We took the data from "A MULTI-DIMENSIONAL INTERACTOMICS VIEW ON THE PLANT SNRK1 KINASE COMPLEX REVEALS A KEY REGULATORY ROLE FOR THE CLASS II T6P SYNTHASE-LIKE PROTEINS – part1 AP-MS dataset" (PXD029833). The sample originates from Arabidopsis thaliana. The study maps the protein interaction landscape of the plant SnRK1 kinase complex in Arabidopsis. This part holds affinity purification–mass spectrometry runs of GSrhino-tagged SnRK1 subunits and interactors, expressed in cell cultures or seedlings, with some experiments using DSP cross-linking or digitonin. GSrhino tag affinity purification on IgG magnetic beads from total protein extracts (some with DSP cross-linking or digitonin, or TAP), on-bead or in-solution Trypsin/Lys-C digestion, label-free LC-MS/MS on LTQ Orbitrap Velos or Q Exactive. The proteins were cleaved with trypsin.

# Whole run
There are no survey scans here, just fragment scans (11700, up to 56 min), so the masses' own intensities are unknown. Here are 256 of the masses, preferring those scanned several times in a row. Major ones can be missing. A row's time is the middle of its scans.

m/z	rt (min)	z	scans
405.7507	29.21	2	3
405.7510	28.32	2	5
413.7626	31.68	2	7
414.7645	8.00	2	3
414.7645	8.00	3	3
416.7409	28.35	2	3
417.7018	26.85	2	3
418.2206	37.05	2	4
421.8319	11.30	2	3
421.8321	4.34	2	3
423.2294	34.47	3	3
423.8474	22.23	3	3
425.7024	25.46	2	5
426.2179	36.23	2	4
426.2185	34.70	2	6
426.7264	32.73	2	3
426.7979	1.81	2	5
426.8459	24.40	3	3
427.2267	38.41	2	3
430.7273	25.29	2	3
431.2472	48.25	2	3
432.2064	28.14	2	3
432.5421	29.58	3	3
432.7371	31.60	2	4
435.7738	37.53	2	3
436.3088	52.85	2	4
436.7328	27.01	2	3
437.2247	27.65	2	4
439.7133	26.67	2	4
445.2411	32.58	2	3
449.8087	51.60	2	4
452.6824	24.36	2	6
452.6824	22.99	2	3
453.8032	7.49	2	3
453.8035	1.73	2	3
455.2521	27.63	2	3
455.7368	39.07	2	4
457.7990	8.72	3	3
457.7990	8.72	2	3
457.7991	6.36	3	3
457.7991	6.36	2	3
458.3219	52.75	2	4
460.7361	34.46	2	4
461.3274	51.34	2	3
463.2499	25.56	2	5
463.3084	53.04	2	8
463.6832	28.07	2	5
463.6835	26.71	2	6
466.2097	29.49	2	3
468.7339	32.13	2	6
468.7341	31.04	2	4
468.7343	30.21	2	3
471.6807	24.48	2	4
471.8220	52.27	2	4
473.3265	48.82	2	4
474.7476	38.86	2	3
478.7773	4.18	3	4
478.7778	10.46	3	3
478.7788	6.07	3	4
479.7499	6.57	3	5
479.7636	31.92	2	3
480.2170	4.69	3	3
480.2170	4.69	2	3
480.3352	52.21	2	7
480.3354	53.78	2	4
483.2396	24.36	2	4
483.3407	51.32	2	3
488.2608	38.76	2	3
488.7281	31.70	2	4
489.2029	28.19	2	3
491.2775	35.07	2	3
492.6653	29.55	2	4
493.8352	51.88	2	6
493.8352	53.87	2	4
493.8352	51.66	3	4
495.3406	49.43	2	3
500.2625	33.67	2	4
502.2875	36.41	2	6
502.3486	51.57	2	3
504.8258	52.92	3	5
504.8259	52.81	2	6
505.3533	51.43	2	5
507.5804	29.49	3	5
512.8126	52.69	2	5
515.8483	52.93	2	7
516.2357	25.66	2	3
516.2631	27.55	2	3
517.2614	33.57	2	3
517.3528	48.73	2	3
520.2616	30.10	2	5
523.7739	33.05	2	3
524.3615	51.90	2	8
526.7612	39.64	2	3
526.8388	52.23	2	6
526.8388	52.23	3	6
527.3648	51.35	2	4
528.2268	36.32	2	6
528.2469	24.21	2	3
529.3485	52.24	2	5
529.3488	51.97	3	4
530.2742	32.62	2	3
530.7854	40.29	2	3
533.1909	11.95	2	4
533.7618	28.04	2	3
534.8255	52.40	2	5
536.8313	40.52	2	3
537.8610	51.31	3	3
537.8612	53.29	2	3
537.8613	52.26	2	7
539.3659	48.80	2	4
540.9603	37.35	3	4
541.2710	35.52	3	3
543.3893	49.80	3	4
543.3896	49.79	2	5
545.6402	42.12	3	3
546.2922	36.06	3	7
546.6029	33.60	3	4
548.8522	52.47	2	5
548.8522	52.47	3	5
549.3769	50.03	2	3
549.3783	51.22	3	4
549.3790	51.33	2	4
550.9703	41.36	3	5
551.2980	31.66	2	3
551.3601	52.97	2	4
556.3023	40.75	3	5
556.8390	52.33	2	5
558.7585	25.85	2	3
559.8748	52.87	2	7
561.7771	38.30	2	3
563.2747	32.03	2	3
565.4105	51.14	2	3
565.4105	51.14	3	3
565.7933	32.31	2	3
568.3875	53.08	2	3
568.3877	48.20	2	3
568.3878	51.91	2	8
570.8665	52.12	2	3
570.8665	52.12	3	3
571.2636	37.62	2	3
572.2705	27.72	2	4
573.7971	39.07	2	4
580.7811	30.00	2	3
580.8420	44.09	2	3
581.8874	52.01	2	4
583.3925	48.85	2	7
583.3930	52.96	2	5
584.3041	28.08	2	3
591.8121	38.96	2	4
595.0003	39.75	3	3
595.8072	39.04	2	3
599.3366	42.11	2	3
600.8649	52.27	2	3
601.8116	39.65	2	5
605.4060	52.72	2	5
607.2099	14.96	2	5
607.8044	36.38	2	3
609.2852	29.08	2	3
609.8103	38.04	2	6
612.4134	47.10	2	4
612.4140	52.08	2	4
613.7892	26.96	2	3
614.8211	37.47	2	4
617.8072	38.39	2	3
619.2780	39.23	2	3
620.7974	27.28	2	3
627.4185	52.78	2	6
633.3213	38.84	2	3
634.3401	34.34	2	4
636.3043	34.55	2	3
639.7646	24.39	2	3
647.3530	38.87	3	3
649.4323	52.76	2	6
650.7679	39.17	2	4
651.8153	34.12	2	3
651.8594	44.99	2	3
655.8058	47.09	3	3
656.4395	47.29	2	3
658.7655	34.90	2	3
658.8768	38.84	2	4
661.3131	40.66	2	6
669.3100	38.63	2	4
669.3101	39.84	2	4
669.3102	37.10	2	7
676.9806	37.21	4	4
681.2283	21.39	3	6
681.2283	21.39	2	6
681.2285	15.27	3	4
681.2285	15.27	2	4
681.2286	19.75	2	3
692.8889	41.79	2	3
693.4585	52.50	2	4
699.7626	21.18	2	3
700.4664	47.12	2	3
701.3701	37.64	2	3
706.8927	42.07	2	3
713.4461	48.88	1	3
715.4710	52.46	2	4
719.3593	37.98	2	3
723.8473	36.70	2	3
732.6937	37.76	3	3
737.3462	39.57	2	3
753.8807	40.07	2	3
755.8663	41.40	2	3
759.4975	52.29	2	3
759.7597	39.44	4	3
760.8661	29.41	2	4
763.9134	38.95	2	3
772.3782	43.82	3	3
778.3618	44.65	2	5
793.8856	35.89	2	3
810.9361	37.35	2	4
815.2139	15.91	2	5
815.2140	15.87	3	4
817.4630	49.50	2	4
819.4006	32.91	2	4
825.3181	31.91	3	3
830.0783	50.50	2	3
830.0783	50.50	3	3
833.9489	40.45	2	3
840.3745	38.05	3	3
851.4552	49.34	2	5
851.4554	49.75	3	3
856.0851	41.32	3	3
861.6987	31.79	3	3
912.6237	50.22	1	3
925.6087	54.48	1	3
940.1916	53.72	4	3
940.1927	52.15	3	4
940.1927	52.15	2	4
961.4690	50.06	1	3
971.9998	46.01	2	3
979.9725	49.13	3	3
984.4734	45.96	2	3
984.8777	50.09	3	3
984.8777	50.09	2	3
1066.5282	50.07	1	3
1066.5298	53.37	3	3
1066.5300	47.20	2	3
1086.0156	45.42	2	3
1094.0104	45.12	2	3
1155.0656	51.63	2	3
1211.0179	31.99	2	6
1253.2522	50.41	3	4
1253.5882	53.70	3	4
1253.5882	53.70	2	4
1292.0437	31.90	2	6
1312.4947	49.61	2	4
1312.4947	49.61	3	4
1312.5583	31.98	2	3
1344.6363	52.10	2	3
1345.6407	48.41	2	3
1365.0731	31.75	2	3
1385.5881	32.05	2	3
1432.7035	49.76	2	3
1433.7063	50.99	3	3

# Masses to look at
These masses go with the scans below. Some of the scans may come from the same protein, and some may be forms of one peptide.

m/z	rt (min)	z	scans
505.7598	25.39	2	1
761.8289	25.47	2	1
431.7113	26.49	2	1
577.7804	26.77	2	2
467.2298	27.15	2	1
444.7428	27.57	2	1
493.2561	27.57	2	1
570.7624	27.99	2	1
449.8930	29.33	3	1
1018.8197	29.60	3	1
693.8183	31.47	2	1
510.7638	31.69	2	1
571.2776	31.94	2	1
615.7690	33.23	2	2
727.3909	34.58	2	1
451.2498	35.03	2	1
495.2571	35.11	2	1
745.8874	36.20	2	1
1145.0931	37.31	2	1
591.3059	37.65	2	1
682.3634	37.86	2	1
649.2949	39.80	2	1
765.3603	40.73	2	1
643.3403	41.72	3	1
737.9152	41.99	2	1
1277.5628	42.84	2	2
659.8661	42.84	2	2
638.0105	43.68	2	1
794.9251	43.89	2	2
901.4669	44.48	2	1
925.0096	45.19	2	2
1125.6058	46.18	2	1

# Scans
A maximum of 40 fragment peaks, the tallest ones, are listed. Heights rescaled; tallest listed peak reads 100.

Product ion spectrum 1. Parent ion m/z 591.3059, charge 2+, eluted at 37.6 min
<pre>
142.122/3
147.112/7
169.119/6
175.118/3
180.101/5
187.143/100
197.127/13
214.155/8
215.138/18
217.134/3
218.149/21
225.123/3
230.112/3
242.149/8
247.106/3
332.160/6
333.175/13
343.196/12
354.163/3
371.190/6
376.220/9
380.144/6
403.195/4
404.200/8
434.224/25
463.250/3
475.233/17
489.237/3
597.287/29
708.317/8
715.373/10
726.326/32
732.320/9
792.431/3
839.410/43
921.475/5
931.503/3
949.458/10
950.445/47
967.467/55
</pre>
Annotation: y1 +K = 147.112, y2 +A = 218.149, y3 +D = 333.175, y4 +T = 434.224, y5 +Y = 597.287, y6 +E = 726.326, y7 +L = 839.410, y8 +Q = 967.467, b2 +TI = 215.138, b3 +Q = 343.196, y6-H2O = 708.317, y8-H2O = 949.458, y8-NH3 = 950.445, y8-H2O^2+ = 475.233, b2-H2O = 197.127, a2 = 187.143, int(IQ-CO) = 214.155, int(IQ) = 242.149, int(QLE) = 371.190, int(YTD) = 380.144
Likeliest peptide: TIQLEYTDAK, probability 0.99

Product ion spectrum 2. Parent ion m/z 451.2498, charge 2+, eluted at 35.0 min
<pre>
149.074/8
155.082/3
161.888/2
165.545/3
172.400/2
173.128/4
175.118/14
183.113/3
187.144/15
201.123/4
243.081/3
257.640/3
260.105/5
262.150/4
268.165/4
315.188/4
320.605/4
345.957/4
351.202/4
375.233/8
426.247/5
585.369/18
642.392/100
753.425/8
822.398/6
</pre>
Annotation: y1 +R = 175.118, y2 +S = 262.150, y3 +I = 375.233, y5 +PI = 585.369, y6 +G = 642.392, b2 +MQ = 260.105, y7-NH3 = 753.425, b2-NH3 = 243.081, int(GP) = 155.082, int(IS-CO) = 173.128, int(IS-H2O) = 183.113, int(IS) = 201.123, int(GPI) = 268.165
Likeliest peptide: MQGPIISR, probability 0.99

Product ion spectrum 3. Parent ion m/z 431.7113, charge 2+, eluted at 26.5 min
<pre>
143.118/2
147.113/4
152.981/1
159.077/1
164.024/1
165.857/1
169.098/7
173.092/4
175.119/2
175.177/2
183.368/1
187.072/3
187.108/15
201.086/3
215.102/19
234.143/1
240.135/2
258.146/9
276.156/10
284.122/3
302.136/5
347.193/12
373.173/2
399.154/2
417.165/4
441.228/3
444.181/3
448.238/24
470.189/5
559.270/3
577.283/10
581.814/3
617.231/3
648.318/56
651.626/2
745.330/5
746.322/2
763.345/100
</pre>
Annotation: y1 +K = 147.113, y2 +E = 276.156, y3 +A = 347.193, y4 +T = 448.238, y5 +E = 577.283, y6 +A = 648.318, y7 +D = 763.345, b2 +VD = 215.102, y5-H2O = 559.270, y7-H2O = 745.330, y7-NH3 = 746.322, y7-H2O^2+ = 373.173, a2 = 187.108, a3 = 258.146, int(DA-CO) = 159.077, int(TA) = 173.092, int(DA) = 187.072, int(AE) = 201.086, int(AET-H2O) = 284.122, int(AET) = 302.136
Likeliest peptide: VDAETAEK, probability 0.99

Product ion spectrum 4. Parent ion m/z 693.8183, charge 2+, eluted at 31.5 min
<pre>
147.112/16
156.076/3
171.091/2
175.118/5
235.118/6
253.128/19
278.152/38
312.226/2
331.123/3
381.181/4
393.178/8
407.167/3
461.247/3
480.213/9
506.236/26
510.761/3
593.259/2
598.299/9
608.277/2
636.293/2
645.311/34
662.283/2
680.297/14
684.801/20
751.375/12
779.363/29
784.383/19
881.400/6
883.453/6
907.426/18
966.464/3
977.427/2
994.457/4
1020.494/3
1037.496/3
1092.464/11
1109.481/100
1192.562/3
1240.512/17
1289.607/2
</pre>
Annotation: y1 +K = 147.112, y2 +M = 278.152, y3 +D = 393.178, y4 +S = 480.213, y5 +Q = 608.277, y8 +SSV = 881.400, b4 = 506.236, b5 +S = 593.259, b6 +S = 680.297, b7 +V = 779.363, b8 +Q = 907.426, b9 +S = 994.457, b10 +D = 1109.481, b11 +M = 1240.512, b6-H2O = 662.283, b7-H2O^2+ = 381.181, b9-NH3 = 977.427, b10-NH3 = 1092.464, a7 = 751.375, a9 = 966.464, parent-H2O^2+ = 684.801, int(QSD) = 331.123
Likeliest peptide: RFSDSSVQSDMK, probability 0.99

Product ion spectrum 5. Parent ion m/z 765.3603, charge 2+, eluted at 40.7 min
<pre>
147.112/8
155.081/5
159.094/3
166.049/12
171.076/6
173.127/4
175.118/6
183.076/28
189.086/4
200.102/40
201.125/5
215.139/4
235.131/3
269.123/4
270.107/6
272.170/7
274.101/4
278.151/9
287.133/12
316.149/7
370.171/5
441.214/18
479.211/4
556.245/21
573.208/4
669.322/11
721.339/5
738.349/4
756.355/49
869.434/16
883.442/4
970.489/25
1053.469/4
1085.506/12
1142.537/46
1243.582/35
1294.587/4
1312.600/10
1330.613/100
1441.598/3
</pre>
Annotation: y1 +K = 147.112, y2 +M = 278.151, y3 +Y = 441.214, y4 +D = 556.245, y5 +L = 669.322, y6 +S = 756.355, y7 +I = 869.434, y8 +T = 970.489, y9 +D = 1085.506, y10 +G = 1142.537, y11 +T = 1243.582, y12 +S = 1330.613, b2 +AQ = 200.102, b3 +S = 287.133, y6-H2O = 738.349, y12-H2O = 1312.600, b2-NH3 = 183.076, b3-H2O = 269.123, b3-NH3 = 270.107, b4-H2O = 370.171, int(ST-H2O) = 171.076, int(ST) = 189.086, int(TI) = 215.139, int(TGD) = 274.101, int(SLD) = 316.149, int(SLDY) = 479.211
Likeliest peptide: AQSTGDTISLDYMK, probability 0.99

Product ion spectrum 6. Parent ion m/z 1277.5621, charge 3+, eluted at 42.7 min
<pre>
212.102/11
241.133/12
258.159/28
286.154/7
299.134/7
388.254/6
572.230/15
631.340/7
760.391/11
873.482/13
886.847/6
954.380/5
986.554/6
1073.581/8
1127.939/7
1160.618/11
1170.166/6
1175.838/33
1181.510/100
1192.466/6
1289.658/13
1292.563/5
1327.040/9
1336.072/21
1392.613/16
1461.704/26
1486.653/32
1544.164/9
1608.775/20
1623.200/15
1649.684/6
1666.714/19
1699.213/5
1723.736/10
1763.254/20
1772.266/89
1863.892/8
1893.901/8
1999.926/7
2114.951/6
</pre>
Annotation: none made
Likeliest peptide: no reliable match

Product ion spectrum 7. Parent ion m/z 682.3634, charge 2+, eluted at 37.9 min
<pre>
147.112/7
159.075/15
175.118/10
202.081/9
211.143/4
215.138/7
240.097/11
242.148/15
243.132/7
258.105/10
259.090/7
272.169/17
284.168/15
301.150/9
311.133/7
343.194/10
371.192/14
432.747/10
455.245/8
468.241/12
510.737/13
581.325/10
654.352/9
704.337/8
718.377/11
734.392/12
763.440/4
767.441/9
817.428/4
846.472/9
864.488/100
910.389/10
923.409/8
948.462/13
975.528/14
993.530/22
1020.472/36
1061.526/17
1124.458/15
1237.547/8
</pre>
Annotation: y1 +K = 147.112, y2 +H = 284.168, y5 +EQI = 654.352, y6 +L = 767.441, y7 +P = 864.488, y7^2+ = 432.747, y8 +E = 993.530, b3 +AGL = 242.148, b4 +E = 371.192, y7-H2O = 846.472, a4 = 343.194, int(PL) = 211.143, int(LE-CO) = 215.138, int(EQ-H2O) = 240.097, int(LE) = 243.132, int(EQ) = 258.105, int(EE) = 259.090, int(PLEQ) = 468.241, int(PLEQI) = 581.325
Likeliest peptide: AGLEEPLEQIHK, probability 0.99

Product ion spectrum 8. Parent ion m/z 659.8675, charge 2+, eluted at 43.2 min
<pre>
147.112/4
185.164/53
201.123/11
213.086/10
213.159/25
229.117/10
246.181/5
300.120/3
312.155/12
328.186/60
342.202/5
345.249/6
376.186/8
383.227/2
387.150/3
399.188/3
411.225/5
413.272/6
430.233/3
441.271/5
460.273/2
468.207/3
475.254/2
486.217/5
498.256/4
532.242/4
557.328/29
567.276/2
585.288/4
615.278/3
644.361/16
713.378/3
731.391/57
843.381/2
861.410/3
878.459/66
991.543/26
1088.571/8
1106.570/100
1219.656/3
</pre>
Annotation: y1 +K = 147.112, y2 +V = 246.181, y3 +V = 345.249, y4 +D = 460.273, y5 +P = 557.328, y6 +S = 644.361, y7 +S = 731.391, y8 +F = 878.459, y9 +L = 991.543, y10 +D = 1106.570, y11 +I = 1219.656, b2 +VI = 213.159, b3 +D = 328.186, b4 +L = 441.271, y7-H2O = 713.378, a2 = 185.164, a4 = 413.272, int(ID-CO) = 201.123, int(PD) = 213.086, int(ID) = 229.117, int(SPD) = 300.120, int(PDV) = 312.155, int(IDL) = 342.202, int(DLF) = 376.186, int(SSPD) = 387.150, int(SPDV) = 399.188, int(PDVV) = 411.225
Likeliest peptide: VIDLFSSPDVVK, probability 0.99

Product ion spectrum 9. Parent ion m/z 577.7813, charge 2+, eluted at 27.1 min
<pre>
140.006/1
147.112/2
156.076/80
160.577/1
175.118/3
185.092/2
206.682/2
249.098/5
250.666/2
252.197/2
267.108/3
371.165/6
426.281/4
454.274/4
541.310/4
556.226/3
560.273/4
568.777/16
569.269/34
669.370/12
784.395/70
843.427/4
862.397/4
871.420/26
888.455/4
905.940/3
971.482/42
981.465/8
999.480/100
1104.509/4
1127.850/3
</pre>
Annotation: y1 +H = 156.076, y3 +SQ = 371.165, b4 = 454.274, b5 +S = 541.310, b6 +Q = 669.370, b7 +D = 784.395, b8 +S = 871.420, b9 +Q = 999.480, y2-NH3 = 267.108, b9-H2O = 981.465, a4 = 426.281, a8 = 843.427, a9 = 971.482, parent-H2O^2+ = 568.777, parent-NH3^2+ = 569.269, int(PS) = 185.092
Likeliest peptide: RPSISQDSQH, probability 0.99

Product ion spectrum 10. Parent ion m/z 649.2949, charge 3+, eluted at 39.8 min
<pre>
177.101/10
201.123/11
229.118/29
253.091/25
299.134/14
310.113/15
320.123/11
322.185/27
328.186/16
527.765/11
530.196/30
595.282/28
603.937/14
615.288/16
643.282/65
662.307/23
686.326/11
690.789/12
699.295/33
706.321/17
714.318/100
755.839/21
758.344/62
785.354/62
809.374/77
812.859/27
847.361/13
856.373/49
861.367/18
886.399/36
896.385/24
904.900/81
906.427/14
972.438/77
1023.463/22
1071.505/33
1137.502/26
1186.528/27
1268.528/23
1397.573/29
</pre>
Annotation: none made
Likeliest peptide: no reliable match

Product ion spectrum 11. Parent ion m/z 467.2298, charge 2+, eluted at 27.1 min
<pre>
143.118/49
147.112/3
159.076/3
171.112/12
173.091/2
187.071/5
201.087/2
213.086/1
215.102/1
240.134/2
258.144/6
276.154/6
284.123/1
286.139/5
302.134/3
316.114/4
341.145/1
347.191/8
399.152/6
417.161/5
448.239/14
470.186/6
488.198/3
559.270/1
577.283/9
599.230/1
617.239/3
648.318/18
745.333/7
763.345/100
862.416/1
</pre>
Relative to scan 3, the neutral mass is about 71.04 Da heavier. The peaks in common include that scan's y1, y2, y3, y4, y5, y6 and y7. Moved by the same mass: scan 3's b2 to 286.139 (b3 here).
Annotation: y1 +K = 147.112, y2 +E = 276.154, y3 +A = 347.191, y4 +T = 448.239, y5 +E = 577.283, y6 +A = 648.318, y7 +D = 763.345, y8 +V = 862.416, b2 +AV = 171.112, b3 +D = 286.139, y5-H2O = 559.270, y7-H2O = 745.333, a2 = 143.118, a3 = 258.144, int(DA-CO) = 159.076, int(TA) = 173.091, int(DA) = 187.071, int(AE) = 201.087, int(VD) = 215.102, int(AET-H2O) = 284.123, int(AET) = 302.134, int(DAE) = 316.114, int(DAET) = 417.161
Likeliest peptide: AVDAETAEK, probability 0.99

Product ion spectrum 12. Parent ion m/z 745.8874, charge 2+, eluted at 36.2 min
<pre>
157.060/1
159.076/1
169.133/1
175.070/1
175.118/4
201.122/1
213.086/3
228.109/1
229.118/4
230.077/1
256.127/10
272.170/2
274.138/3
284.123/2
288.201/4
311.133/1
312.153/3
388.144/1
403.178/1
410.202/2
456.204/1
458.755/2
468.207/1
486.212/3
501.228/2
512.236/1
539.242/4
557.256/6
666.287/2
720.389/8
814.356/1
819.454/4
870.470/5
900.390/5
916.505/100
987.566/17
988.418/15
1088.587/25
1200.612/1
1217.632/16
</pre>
Annotation: y1 +R = 175.118, y2 +I = 288.201, y6 = 720.389, y7 +V = 819.454, y8 +P = 916.505, y8^2+ = 458.755, y10 +TA = 1088.587, y11 +E = 1217.632, b2 +SS = 175.070, b3 +V = 274.138, b4 +E = 403.178, y11-NH3 = 1200.612, b2-H2O = 157.060, b3-H2O = 256.127, b5-H2O = 486.212, b6-H2O = 557.256, int(VT) = 201.122, int(VE) = 229.118
Likeliest peptide: SSVETAPVTTTEIR, probability 0.99
Looks chimeric with: SADNISSFTSTDDK, charge 2, m/z 744.33; its peaks: b2 = 159.076, b4 = 388.144, b5 = 501.228, y6 = 666.287, y8 = 900.390

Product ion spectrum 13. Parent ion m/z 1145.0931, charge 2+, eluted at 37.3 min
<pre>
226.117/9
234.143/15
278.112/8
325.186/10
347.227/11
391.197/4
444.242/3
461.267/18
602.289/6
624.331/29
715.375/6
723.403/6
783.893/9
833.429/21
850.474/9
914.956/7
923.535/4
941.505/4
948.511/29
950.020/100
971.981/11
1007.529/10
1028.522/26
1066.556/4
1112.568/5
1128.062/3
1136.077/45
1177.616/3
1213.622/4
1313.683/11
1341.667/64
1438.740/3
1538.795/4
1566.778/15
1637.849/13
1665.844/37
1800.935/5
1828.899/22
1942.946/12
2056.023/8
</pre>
Annotation: none made
Likeliest peptide: no peptide assigned

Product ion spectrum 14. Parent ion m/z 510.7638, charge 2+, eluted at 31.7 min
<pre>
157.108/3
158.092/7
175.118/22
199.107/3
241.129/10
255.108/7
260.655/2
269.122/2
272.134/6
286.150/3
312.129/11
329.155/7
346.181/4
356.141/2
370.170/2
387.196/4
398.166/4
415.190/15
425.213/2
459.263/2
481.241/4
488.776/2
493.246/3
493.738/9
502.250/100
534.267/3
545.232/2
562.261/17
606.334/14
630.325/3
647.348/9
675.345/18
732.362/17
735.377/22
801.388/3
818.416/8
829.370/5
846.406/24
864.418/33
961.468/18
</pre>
Annotation: y1 +R = 175.118, y3 +GN = 346.181, y4 +L = 459.263, y5 +F = 606.334, y6 +E = 735.377, y7 +E = 864.418, b2 +RE = 286.150, b3 +E = 415.190, b4 +F = 562.261, b5 +L = 675.345, b6 +G = 732.362, b7 +N = 846.406, y1-H2O = 157.108, y1-NH3 = 158.092, y2-NH3 = 272.134, y3-NH3 = 329.155, b2-NH3 = 269.122, b3-NH3 = 398.166, b4-NH3 = 545.232, a3 = 387.196, a4 = 534.267, a5 = 647.348, a7 = 818.416, parent-NH3^2+ = 502.250
Likeliest peptide: REEFLGNR, probability 0.99

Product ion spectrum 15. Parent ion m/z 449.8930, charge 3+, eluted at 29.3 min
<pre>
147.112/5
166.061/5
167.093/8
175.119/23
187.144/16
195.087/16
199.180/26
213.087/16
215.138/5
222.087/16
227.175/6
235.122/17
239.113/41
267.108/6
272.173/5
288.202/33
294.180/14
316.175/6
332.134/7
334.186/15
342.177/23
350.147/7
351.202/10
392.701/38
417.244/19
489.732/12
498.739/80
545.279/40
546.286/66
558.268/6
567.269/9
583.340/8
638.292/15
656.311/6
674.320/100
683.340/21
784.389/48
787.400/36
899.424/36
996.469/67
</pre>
Annotation: y1 +R = 175.119, y2 +L = 288.202, y3 +E = 417.244, y4 +E = 546.286, y5 +H = 683.340, y5^2+ = 342.177, y6 +T = 784.389, y6^2+ = 392.701, y7 +D = 899.424, y8 +P = 996.469, y8^2+ = 498.739, y9^2+ +H = 567.269, b2 +IT = 215.138, y8-H2O^2+ = 489.732, y9-H2O^2+ = 558.268, b3-H2O = 334.186, a2 = 187.144, int(PD) = 213.087, int(TH) = 239.113, int(HE) = 267.108, int(HPD) = 350.147
Likeliest peptide: ITHPDTHEELR, probability 0.99

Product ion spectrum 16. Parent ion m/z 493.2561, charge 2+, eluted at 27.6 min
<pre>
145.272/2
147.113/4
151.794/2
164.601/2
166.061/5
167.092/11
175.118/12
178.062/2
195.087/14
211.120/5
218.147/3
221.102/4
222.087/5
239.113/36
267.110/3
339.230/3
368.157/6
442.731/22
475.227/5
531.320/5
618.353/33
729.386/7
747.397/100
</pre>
Annotation: y1 +R = 175.118, y5 = 531.320, y6 +S = 618.353, y7 +E = 747.397, y8^2+ +H = 442.731, b2 +TH = 239.113, b3 +E = 368.157, y7-H2O = 729.386, b2-H2O = 221.102, a2 = 211.120, int(HE) = 267.110
Likeliest peptide: THESVTGVR, probability 0.99

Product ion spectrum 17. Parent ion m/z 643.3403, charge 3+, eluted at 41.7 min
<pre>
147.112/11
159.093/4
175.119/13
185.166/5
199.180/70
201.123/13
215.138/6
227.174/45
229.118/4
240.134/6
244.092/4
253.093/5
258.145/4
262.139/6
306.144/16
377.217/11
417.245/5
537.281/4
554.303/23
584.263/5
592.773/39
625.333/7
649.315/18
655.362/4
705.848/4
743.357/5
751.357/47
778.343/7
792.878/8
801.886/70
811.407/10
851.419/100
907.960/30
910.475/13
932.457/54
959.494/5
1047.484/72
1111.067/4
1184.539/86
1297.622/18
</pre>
Annotation: y1 +R = 175.119, y3 +LE = 417.245, y4 +H = 554.303, y7 +SYQ = 932.457, y8 +D = 1047.484, y9 +H = 1184.539, y9^2+ = 592.773, y10 +L = 1297.622, y10^2+ = 649.315, y12^2+ +GF = 751.357, y13^2+ +T = 801.886, y14^2+ +V = 851.419, y15^2+ +L = 907.960, b2 +IL = 227.174, y4-NH3 = 537.281, y9-NH3^2+ = 584.263, y13-H2O^2+ = 792.878, a2 = 199.180, int(VT) = 201.123, int(VTG-H2O) = 240.134, int(HD) = 253.093, int(VTG) = 258.145, int(TGF) = 306.144
Likeliest peptide: ILVTGFLHDSYQHLER, probability 0.99

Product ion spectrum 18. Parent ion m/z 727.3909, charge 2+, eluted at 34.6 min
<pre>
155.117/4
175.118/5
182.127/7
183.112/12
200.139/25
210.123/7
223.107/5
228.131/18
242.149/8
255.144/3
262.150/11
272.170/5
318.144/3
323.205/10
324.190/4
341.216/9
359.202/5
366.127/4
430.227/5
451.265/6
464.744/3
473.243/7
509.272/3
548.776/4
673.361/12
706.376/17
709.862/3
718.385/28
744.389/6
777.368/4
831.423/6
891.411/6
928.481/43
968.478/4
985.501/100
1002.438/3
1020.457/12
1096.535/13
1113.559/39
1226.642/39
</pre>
Annotation: y1 +R = 175.118, y2 +P = 272.170, y3 +S = 359.202, y4 +N = 473.243, y6 +TV = 673.361, y7 +A = 744.389, y8 +S = 831.423, y9 +P = 928.481, y9^2+ = 464.744, y10 +G = 985.501, y11 +Q = 1113.559, y12 +L = 1226.642, b2 +QV = 228.131, b3 +L = 341.216, y2-NH3 = 255.144, y10-NH3 = 968.478, y11-NH3 = 1096.535, b2-H2O = 210.123, b3-H2O = 323.205, b3-NH3 = 324.190, b4-H2O = 451.265, b5-NH3 = 509.272, a2 = 200.139, parent-H2O^2+ = 718.385, int(LQ) = 242.149
Likeliest peptide: QVLQGPSATVNSPR, probability 0.99

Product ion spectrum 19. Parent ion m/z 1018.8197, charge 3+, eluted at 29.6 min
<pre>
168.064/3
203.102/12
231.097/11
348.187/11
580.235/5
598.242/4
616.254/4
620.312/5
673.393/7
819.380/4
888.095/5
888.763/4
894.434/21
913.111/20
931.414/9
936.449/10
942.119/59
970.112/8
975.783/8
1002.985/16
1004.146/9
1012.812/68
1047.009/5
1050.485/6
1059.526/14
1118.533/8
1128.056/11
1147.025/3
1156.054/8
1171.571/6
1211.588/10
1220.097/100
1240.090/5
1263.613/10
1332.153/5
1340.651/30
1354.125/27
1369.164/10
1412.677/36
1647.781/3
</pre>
Annotation: y3 +SNK = 348.187, y8 = 819.380, y17 = 1647.781, y20^2+ +SNR = 1002.985, y21^2+ +L = 1059.526, y22^2+ +H = 1128.056, y23^2+ +S = 1171.571, y24^2+ +P = 1220.097, y25^2+ +S = 1263.613, y27^2+ +PG = 1340.651, y28^2+ +G = 1369.164, y28^3+ = 913.111, y29^2+ +S = 1412.677, y29^3+ = 942.119, b2 +TE = 231.097, b7 = 616.254, b11 = 1050.485, b23^2+ = 1118.533, b28^2+ = 1354.125, y24-NH3^2+ = 1211.588, b7-H2O = 598.242, b20-H2O^2+ = 931.414, a2 = 203.102, parent-H2O^3+ = 1012.812
Likeliest peptide: TESGPGSPSHLSNRPSSGGSVTRPSTADSNK, probability 0.90

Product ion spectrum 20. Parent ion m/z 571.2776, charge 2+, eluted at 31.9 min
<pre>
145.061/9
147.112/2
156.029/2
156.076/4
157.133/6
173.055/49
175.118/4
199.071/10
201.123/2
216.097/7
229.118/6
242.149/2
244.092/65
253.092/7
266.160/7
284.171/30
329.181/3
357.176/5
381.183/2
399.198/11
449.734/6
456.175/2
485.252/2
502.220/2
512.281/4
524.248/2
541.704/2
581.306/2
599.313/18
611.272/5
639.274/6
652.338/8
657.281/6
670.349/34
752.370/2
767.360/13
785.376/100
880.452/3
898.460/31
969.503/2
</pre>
Annotation: y1 +K = 147.112, y2 +H = 284.171, y3 +D = 399.198, y4 +I = 512.281, y5 +S = 599.313, y6 +A = 670.349, y7 +D = 785.376, y8 +I = 898.460, y8^2+ = 449.734, y9 +A = 969.503, y9^2+ = 485.252, b2 +DG = 173.055, b3 +A = 244.092, b4 +I = 357.176, y2-H2O = 266.160, y3-H2O = 381.183, y5-H2O = 581.306, y6-H2O = 652.338, y7-H2O = 767.360, y8-H2O = 880.452, a2 = 145.061, a3 = 216.097, a4 = 329.181, int(SI) = 201.123, int(ID) = 229.118, int(GAI) = 242.149, int(DH) = 253.092
Likeliest peptide: DGAIDASIDHK, probability 0.99

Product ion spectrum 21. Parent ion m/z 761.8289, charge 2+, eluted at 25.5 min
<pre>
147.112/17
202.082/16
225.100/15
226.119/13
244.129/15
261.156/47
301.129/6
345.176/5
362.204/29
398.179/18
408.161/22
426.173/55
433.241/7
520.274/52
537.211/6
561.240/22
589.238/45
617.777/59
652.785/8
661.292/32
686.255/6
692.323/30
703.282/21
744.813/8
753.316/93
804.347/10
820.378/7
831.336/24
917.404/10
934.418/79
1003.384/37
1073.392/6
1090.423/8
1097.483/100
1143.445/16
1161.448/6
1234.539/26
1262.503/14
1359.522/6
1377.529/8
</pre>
Annotation: y1 +K = 147.112, y2 +N = 261.156, y3 +T = 362.204, y4 +A = 433.241, y5 +S = 520.274, y7 +GD = 692.323, y8 +Q = 820.378, y9 +N = 934.418, y10 +Y = 1097.483, y11 +H = 1234.539, y11^2+ = 617.777, y12^2+ +S = 661.292, b2 +NS = 202.082, b4 +SH = 426.173, b5 +Y = 589.238, b6 +N = 703.282, b7 +Q = 831.336, b9 +GD = 1003.384, b10 +S = 1090.423, b11 +A = 1161.448, b12 +T = 1262.503, y2-NH3 = 244.129, y3-NH3 = 345.176, y9-NH3 = 917.404, y12-NH3^2+ = 652.785, b4-H2O = 408.161, b6-NH3 = 686.255, b10-NH3 = 1073.392, b11-H2O = 1143.445, b13-NH3 = 1359.522, a4 = 398.179, a5 = 561.240, parent-NH3^2+ = 753.316, int(SH) = 225.100, int(HY) = 301.129
Likeliest peptide: NSSHYNQGDSATNK, probability 0.99

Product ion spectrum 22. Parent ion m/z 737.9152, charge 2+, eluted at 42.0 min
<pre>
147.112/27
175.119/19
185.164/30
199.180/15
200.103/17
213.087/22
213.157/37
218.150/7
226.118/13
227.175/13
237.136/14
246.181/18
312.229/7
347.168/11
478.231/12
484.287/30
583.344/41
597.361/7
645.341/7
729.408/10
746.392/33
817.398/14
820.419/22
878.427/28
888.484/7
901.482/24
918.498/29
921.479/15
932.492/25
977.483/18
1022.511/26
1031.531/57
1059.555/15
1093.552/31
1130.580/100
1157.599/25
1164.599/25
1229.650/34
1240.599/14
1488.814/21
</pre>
Relative to scan 8, this peptide measures about 156.10 Da heavier. The peaks in common include scan 8's y1 and y2. Shifted by that mass: scan 8's b3 to 484.287 (b4 here).
Annotation: y1 +K = 147.112, y2 +V = 246.181, b4 = 484.287, b8 = 918.498, b10 +PD = 1130.580, b11 +V = 1229.650, b8-NH3 = 901.482, parent-NH3^2+ = 729.408
Likeliest peptide: RVIDLFSSPDVVK, probability 0.99

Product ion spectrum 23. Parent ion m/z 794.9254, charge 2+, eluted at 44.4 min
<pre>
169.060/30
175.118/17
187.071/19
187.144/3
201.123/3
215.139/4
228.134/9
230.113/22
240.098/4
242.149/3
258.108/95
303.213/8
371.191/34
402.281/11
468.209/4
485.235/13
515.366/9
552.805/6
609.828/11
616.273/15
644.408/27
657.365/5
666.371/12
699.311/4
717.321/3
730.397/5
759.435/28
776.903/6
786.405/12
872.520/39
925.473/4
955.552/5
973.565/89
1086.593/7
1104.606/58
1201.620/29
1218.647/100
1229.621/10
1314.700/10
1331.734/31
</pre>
Annotation: y1 +R = 175.118, y2 +K = 303.213, y3 +V = 402.281, y4 +I = 515.366, y5 +E = 644.408, y6 +D = 759.435, y7 +L = 872.520, y8 +T = 973.565, y9 +M = 1104.606, y9^2+ = 552.805, y10 +N = 1218.647, y10^2+ = 609.828, y11 +L = 1331.734, y11^2+ = 666.371, y13^2+ +GA = 730.397, b2 +(+42.01)-SG = 187.071, b3 +A = 258.108, b4 +L = 371.191, b5 +N = 485.235, b6 +M = 616.273, b7 +T = 717.321, y8-H2O = 955.552, y9-H2O = 1086.593, y10-NH3 = 1201.620, y11-NH3 = 1314.700, y11-H2O^2+ = 657.365, b2-H2O = 169.060, b3-H2O = 240.098, b5-NH3 = 468.209, b7-H2O = 699.311, a3 = 230.113, parent-NH3^2+ = 786.405, int(TL-CO) = 187.144, int(TL) = 215.139, int(LN) = 228.134, int(GAL) = 242.149
Likeliest peptide: (+42.01)-SGALNMTLDEIVKR, probability 0.99

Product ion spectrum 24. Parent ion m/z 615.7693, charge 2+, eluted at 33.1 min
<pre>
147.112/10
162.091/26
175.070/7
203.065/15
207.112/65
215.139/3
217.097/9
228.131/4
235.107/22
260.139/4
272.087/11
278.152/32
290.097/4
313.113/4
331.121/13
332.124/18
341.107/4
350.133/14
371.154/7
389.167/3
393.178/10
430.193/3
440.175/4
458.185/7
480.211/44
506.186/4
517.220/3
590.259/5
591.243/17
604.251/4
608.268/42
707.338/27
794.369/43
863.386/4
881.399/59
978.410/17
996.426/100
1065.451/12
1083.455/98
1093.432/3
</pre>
Relative to scan 4, the neutral mass is about 156.10 Da lighter. The peaks in common include scan 4's y1, y2, y3, y4, y5 and y8. Shifted by that mass: scan 4's b4 to 350.133 (b3 here).
Annotation: y1 +K = 147.112, y2 +M = 278.152, y3 +D = 393.178, y4 +S = 480.211, y5 +Q = 608.268, y6 +V = 707.338, y7 +S = 794.369, y8 +S = 881.399, y9 +D = 996.426, y10 +S = 1083.455, b2 +FS = 235.107, b3 +D = 350.133, y5-H2O = 590.259, y5-NH3 = 591.243, y8-H2O = 863.386, y9-H2O = 978.410, y10-H2O = 1065.451, b2-H2O = 217.097, b3-H2O = 332.124, b5-H2O = 506.186, a2 = 207.112, int(SS) = 175.070, int(SD) = 203.065, int(SDS-H2O) = 272.087, int(SDS) = 290.097, int(QSD-H2O) = 313.113, int(QSD) = 331.121, int(DSSV) = 389.167, int(VQSD) = 430.193
Likeliest peptide: FSDSSVQSDMK, probability 0.99

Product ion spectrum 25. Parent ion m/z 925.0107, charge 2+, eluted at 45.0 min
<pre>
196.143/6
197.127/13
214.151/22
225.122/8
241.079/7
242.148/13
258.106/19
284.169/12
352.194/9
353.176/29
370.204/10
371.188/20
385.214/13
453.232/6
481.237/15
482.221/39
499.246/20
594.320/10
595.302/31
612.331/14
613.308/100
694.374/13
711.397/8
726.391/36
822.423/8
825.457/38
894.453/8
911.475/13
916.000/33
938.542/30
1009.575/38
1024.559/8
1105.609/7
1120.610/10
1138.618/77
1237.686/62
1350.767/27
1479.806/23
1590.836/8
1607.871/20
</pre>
Annotation: y2 +HK = 284.169, y3 +T = 385.214, y5 +PM = 613.308, y6 +L = 726.391, y7 +V = 825.457, y8 +I = 938.542, y9 +A = 1009.575, y10 +E = 1138.618, y11 +V = 1237.686, y12 +L = 1350.767, y13 +E = 1479.806, y14 +Q = 1607.871, b2 +QI = 242.148, b3 +Q = 370.204, b4 +E = 499.246, b5 +L = 612.331, b6 +V = 711.397, b8 +EA = 911.475, b9 +I = 1024.559, y10-H2O = 1120.610, y14-NH3 = 1590.836, b2-NH3 = 225.122, b3-H2O = 352.194, b3-NH3 = 353.176, b4-H2O = 481.237, b4-NH3 = 482.221, b5-H2O = 594.320, b5-NH3 = 595.302, b6-NH3 = 694.374, b7-H2O = 822.423, b8-NH3 = 894.453, b10-H2O = 1105.609, a2 = 214.151, parent-H2O^2+ = 916.000, int(QE) = 258.106, int(IQE) = 371.188
Likeliest peptide: QIQELVEAIVLPMTHK, probability 0.90

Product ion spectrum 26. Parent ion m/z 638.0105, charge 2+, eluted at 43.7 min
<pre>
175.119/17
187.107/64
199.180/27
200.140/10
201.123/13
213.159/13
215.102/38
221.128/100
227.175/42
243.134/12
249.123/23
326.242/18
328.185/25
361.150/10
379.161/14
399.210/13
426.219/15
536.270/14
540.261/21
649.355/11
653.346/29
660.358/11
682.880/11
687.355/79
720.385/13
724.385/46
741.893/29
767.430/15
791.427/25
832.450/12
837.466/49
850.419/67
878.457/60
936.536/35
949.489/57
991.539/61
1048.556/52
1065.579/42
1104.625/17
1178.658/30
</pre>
Annotation: none made
Likeliest peptide: not identified
A peptide near this m/z would explain some peaks: LLVVYPWTQR, charge 2, m/z 637.87; its peaks: y1 = 175.119, b2 = 227.175, b3 = 326.242, y5 = 687.355, y6 = 850.419, y7 = 949.489, y8 = 1048.556

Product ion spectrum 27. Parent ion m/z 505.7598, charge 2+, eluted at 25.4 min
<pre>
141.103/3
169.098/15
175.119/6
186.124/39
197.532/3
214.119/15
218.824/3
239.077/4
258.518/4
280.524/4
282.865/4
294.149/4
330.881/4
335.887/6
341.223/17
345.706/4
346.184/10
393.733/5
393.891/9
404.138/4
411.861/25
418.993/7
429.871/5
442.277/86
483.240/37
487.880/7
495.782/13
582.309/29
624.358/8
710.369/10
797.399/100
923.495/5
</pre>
Annotation: y1 +R = 175.119, y3 +GN = 346.184, y4 +H = 483.240, y5 +V = 582.309, y6 +Q = 710.369, y7 +S = 797.399, b2 +NV = 214.119, a2 = 186.124
Likeliest peptide: NVSQVHGNR, probability 0.99

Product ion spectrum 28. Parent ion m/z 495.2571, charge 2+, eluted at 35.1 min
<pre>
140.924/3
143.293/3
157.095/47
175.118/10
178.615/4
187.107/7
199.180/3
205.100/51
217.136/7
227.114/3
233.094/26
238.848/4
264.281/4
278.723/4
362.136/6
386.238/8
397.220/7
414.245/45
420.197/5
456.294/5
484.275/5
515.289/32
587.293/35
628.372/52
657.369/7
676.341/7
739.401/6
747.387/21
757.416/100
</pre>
Annotation: y1 +R = 175.118, y4 +PAA = 414.245, y5 +T = 515.289, y6 +L = 628.372, y7 +E = 757.416, b2 +TM = 233.094, b3 +E = 362.136, y4-NH3 = 397.220, y7-H2O = 739.401, a2 = 205.100
Likeliest peptide: TMELTPAAR, probability 0.99

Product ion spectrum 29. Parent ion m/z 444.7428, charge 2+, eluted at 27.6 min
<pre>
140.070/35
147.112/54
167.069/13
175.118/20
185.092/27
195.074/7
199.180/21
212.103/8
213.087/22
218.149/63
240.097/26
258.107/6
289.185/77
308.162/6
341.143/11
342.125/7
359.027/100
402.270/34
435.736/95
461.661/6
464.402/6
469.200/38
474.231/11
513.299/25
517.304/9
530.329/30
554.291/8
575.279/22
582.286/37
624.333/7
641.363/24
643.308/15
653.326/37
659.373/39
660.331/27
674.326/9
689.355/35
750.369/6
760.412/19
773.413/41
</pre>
Annotation: y1 +K = 147.112, y2 +A = 218.149, y3 +A = 289.185, y4 +I = 402.270, y5 +Q = 530.329, y6 +E = 659.373, y7 +T = 760.412, y5-NH3 = 513.299, y6-H2O = 641.363, b2-H2O = 212.103, b2-NH3 = 213.087, b3-H2O = 341.143, b3-NH3 = 342.125, b4-H2O = 469.200, b5-H2O = 582.286, b6-H2O = 653.326, parent-H2O^2+ = 435.736, int(EQ-H2O) = 240.097, int(EQ) = 258.107
Likeliest peptide: QTEQIAAK, probability 0.99

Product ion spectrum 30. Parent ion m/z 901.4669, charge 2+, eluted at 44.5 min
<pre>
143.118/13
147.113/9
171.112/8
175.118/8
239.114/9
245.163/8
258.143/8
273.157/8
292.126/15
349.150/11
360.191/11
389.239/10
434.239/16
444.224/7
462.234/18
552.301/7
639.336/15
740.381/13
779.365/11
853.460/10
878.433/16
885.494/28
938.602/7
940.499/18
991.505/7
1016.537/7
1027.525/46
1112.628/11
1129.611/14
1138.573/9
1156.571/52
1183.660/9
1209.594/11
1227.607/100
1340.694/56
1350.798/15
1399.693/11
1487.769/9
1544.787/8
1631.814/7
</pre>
Annotation: y1 +K = 147.113, y3 +LE = 389.239, y4 +Y = 552.301, y5 +S = 639.336, y6 +T = 740.381, y7 +L = 853.460, y8 +S = 940.499, y9 +S = 1027.525, y10 +E = 1156.571, y11 +A = 1227.607, y12 +L = 1340.694, y13 +F = 1487.769, y14 +G = 1544.787, y15 +S = 1631.814, b2 +GI = 171.112, b3 +S = 258.143, b5 +GF = 462.234, y11-H2O = 1209.594, b5-H2O = 444.224, a2 = 143.118, a5 = 434.239, int(SGF) = 292.126
Likeliest peptide: GISGFLAESSLTSYLEK, probability 0.99

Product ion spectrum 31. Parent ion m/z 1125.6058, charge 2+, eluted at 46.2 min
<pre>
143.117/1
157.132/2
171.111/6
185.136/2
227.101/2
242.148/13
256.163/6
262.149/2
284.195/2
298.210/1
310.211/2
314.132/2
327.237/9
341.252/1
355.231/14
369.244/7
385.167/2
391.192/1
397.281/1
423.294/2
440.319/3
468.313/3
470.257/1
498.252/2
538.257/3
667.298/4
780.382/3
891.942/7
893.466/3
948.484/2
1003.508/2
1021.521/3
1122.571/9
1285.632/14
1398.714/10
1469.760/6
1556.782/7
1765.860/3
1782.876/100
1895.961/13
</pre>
Annotation: y2 +SR = 262.149, y3 +E = 391.192, y4 +F = 538.257, y5 +E = 667.298, y6 +L = 780.382, y7 +L = 893.466, y8 +Q = 1021.521, y9 +T = 1122.571, y10 +Y = 1285.632, y11 +L = 1398.714, y12 +A = 1469.760, y13 +S = 1556.782, y15 +PE = 1782.876, y15^2+ = 891.942, y16 +L = 1895.961, y16^2+ = 948.484, b2 +VA = 171.111, b3 +A = 242.148, b4 +I = 355.231, b5 +L = 468.313, y8-H2O = 1003.508, y15-NH3 = 1765.860, a2 = 143.117, a4 = 327.237, a5 = 440.319, int(PE) = 227.101, int(AAI) = 256.163, int(AIL) = 298.210, int(PES) = 314.132, int(AAIL) = 369.244, int(PESA) = 385.167, int(PESAL) = 498.252
Likeliest peptide: VAAILPESALYTQLLEFESR, probability 0.99

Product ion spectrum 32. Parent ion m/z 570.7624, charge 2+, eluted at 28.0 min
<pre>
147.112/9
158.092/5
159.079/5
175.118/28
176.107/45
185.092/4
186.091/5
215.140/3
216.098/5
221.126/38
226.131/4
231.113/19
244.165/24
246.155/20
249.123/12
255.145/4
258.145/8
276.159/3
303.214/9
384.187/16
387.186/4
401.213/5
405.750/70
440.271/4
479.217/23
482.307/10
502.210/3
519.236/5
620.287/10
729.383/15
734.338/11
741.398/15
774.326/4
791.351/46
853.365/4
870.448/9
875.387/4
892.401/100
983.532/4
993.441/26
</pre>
Annotation: y1 +K = 147.112, y2 +E = 276.159, y4 +NE = 519.236, y5 +T = 620.287, y6 +N = 734.338, y7 +G = 791.351, y8 +T = 892.401, y9 +T = 993.441, b2 +FT = 249.123, y2-H2O = 258.145, y3-H2O = 387.186, y4-NH3 = 502.210, y7-NH3 = 774.326, b2-H2O = 231.113, a2 = 221.126, int(NT) = 216.098
Likeliest peptide: FTTGNTNEEK, probability 0.99

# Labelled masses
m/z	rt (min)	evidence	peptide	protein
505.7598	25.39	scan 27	NVSQVHGNR	CAMTA1
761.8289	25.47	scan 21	NSSHYNQGDSATNK	MOS1
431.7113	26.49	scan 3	VDAETAEK	spg of Streptococcus sp., a contaminant
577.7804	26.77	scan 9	RPSISQDSQH	NOT2/NOT3/NOT5 C-terminal domain-containing protein (A0A654EIE3)
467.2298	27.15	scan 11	AVDAETAEK	spg of Streptococcus sp., a contaminant
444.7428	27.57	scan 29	QTEQIAAK	MOS1
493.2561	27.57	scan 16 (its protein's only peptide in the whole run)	THESVTGVR	RBR-type E3 ubiquitin transferase (A0A178U9G7) (rests on one peptide)
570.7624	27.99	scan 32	FTTGNTNEEK	Small acidic protein-like domain-containing protein (A0A5S9XLF1)
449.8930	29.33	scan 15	ITHPDTHEELR	EIF4G
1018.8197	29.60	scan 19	TESGPGSPSHLSNRPSSGGSVTRPSTADSNK	MOS1
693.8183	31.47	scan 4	RFSDSSVQSDMK	HSP70-1
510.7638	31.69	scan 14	REEFLGNR	MOS1
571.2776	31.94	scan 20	DGAIDASIDHK	a variant or close relative of RPN3A
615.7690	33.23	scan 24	FSDSSVQSDMK	HSP70-1
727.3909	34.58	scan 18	QVLQGPSATVNSPR	EIF4G
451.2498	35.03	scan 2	MQGPIISR	EIF4G
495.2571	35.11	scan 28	TMELTPAAR	At5g14170
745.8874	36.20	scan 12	SSVETAPVTTTEIR	EIF4G
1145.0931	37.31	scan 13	unknown	-
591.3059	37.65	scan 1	TIQLEYTDAK	RPN3A (or a close relative)
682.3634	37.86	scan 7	AGLEEPLEQIHK	RPS20A
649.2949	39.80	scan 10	unknown	-
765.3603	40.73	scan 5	AQSTGDTISLDYMK	HSP90-6
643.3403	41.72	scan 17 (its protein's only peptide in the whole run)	ILVTGFLHDSYQHLER	CAMTA6 (rests on one peptide)
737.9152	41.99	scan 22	RVIDLFSSPDVVK	RPS20A (or a close relative)
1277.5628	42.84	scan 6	unknown	-
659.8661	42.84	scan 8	VIDLFSSPDVVK	RPS20A (or a close relative)
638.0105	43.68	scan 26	unknown	-
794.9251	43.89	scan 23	(+42.01)-SGALNMTLDEIVKR	ALY4
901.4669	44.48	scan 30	GISGFLAESSLTSYLEK	CAMTA1 (or a close relative)
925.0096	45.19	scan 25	QIQELVEAIVLPMTHK	RPT5A (or a close relative)
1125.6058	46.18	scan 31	VAAILPESALYTQLLEFESR	At5g14170

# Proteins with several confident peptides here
- Scans 1 and 20: 2 peptides of 26S proteasome non-ATPase regulatory subunit 3 homolog A (RPN3A, Q9LNU4) or of its close relatives.
- Scans 2, 12, 15 and 18: 4 peptides of Eukaryotic translation initiation factor 4G (EIF4G, Q76E23). These scans cover residues 378-388, 599-612, 1026-1033 and 1518-1531 of its 1727 residues.
- Scans 3 and 11: 2 peptides of Immunoglobulin G-binding protein G (spg, P06654, Streptococcus sp.), a common contaminant. These scans cover residues 316-324 of its 448 residues.
- Scans 4 and 24: 2 peptides of Heat shock 70 kDa protein 1 (HSP70-1, P22953). These scans cover residues 80-91 of its 651 residues.
- Scans 7, 8 and 22: 3 peptides of Small ribosomal subunit protein uS10z/uS10x (RPS20A, P49200). These scans cover residues 13-24 and 92-104 of its 124 residues. 2 of the peptides could also come from a close relative.
- Scans 14, 19, 21 and 29: 4 peptides of Protein MODIFIER OF SNC1 1 (MOS1, Q9SB63). These scans cover residues 75-105, 456-463, 567-580 and 1124-1131 of its 1412 residues.
- Scans 27 and 30: 2 peptides of Calmodulin-binding transcription activator 1 (CAMTA1, Q9FY74). These scans cover residues 214-222 and 699-715 of its 1007 residues. 1 of the peptides could also come from a close relative.
- Scans 28 and 31: 2 peptides of SWI/SNF complex component SNF12 homolog (At5g14170, Q9FMT4). These scans cover residues 133-141 and 156-175 of its 534 residues.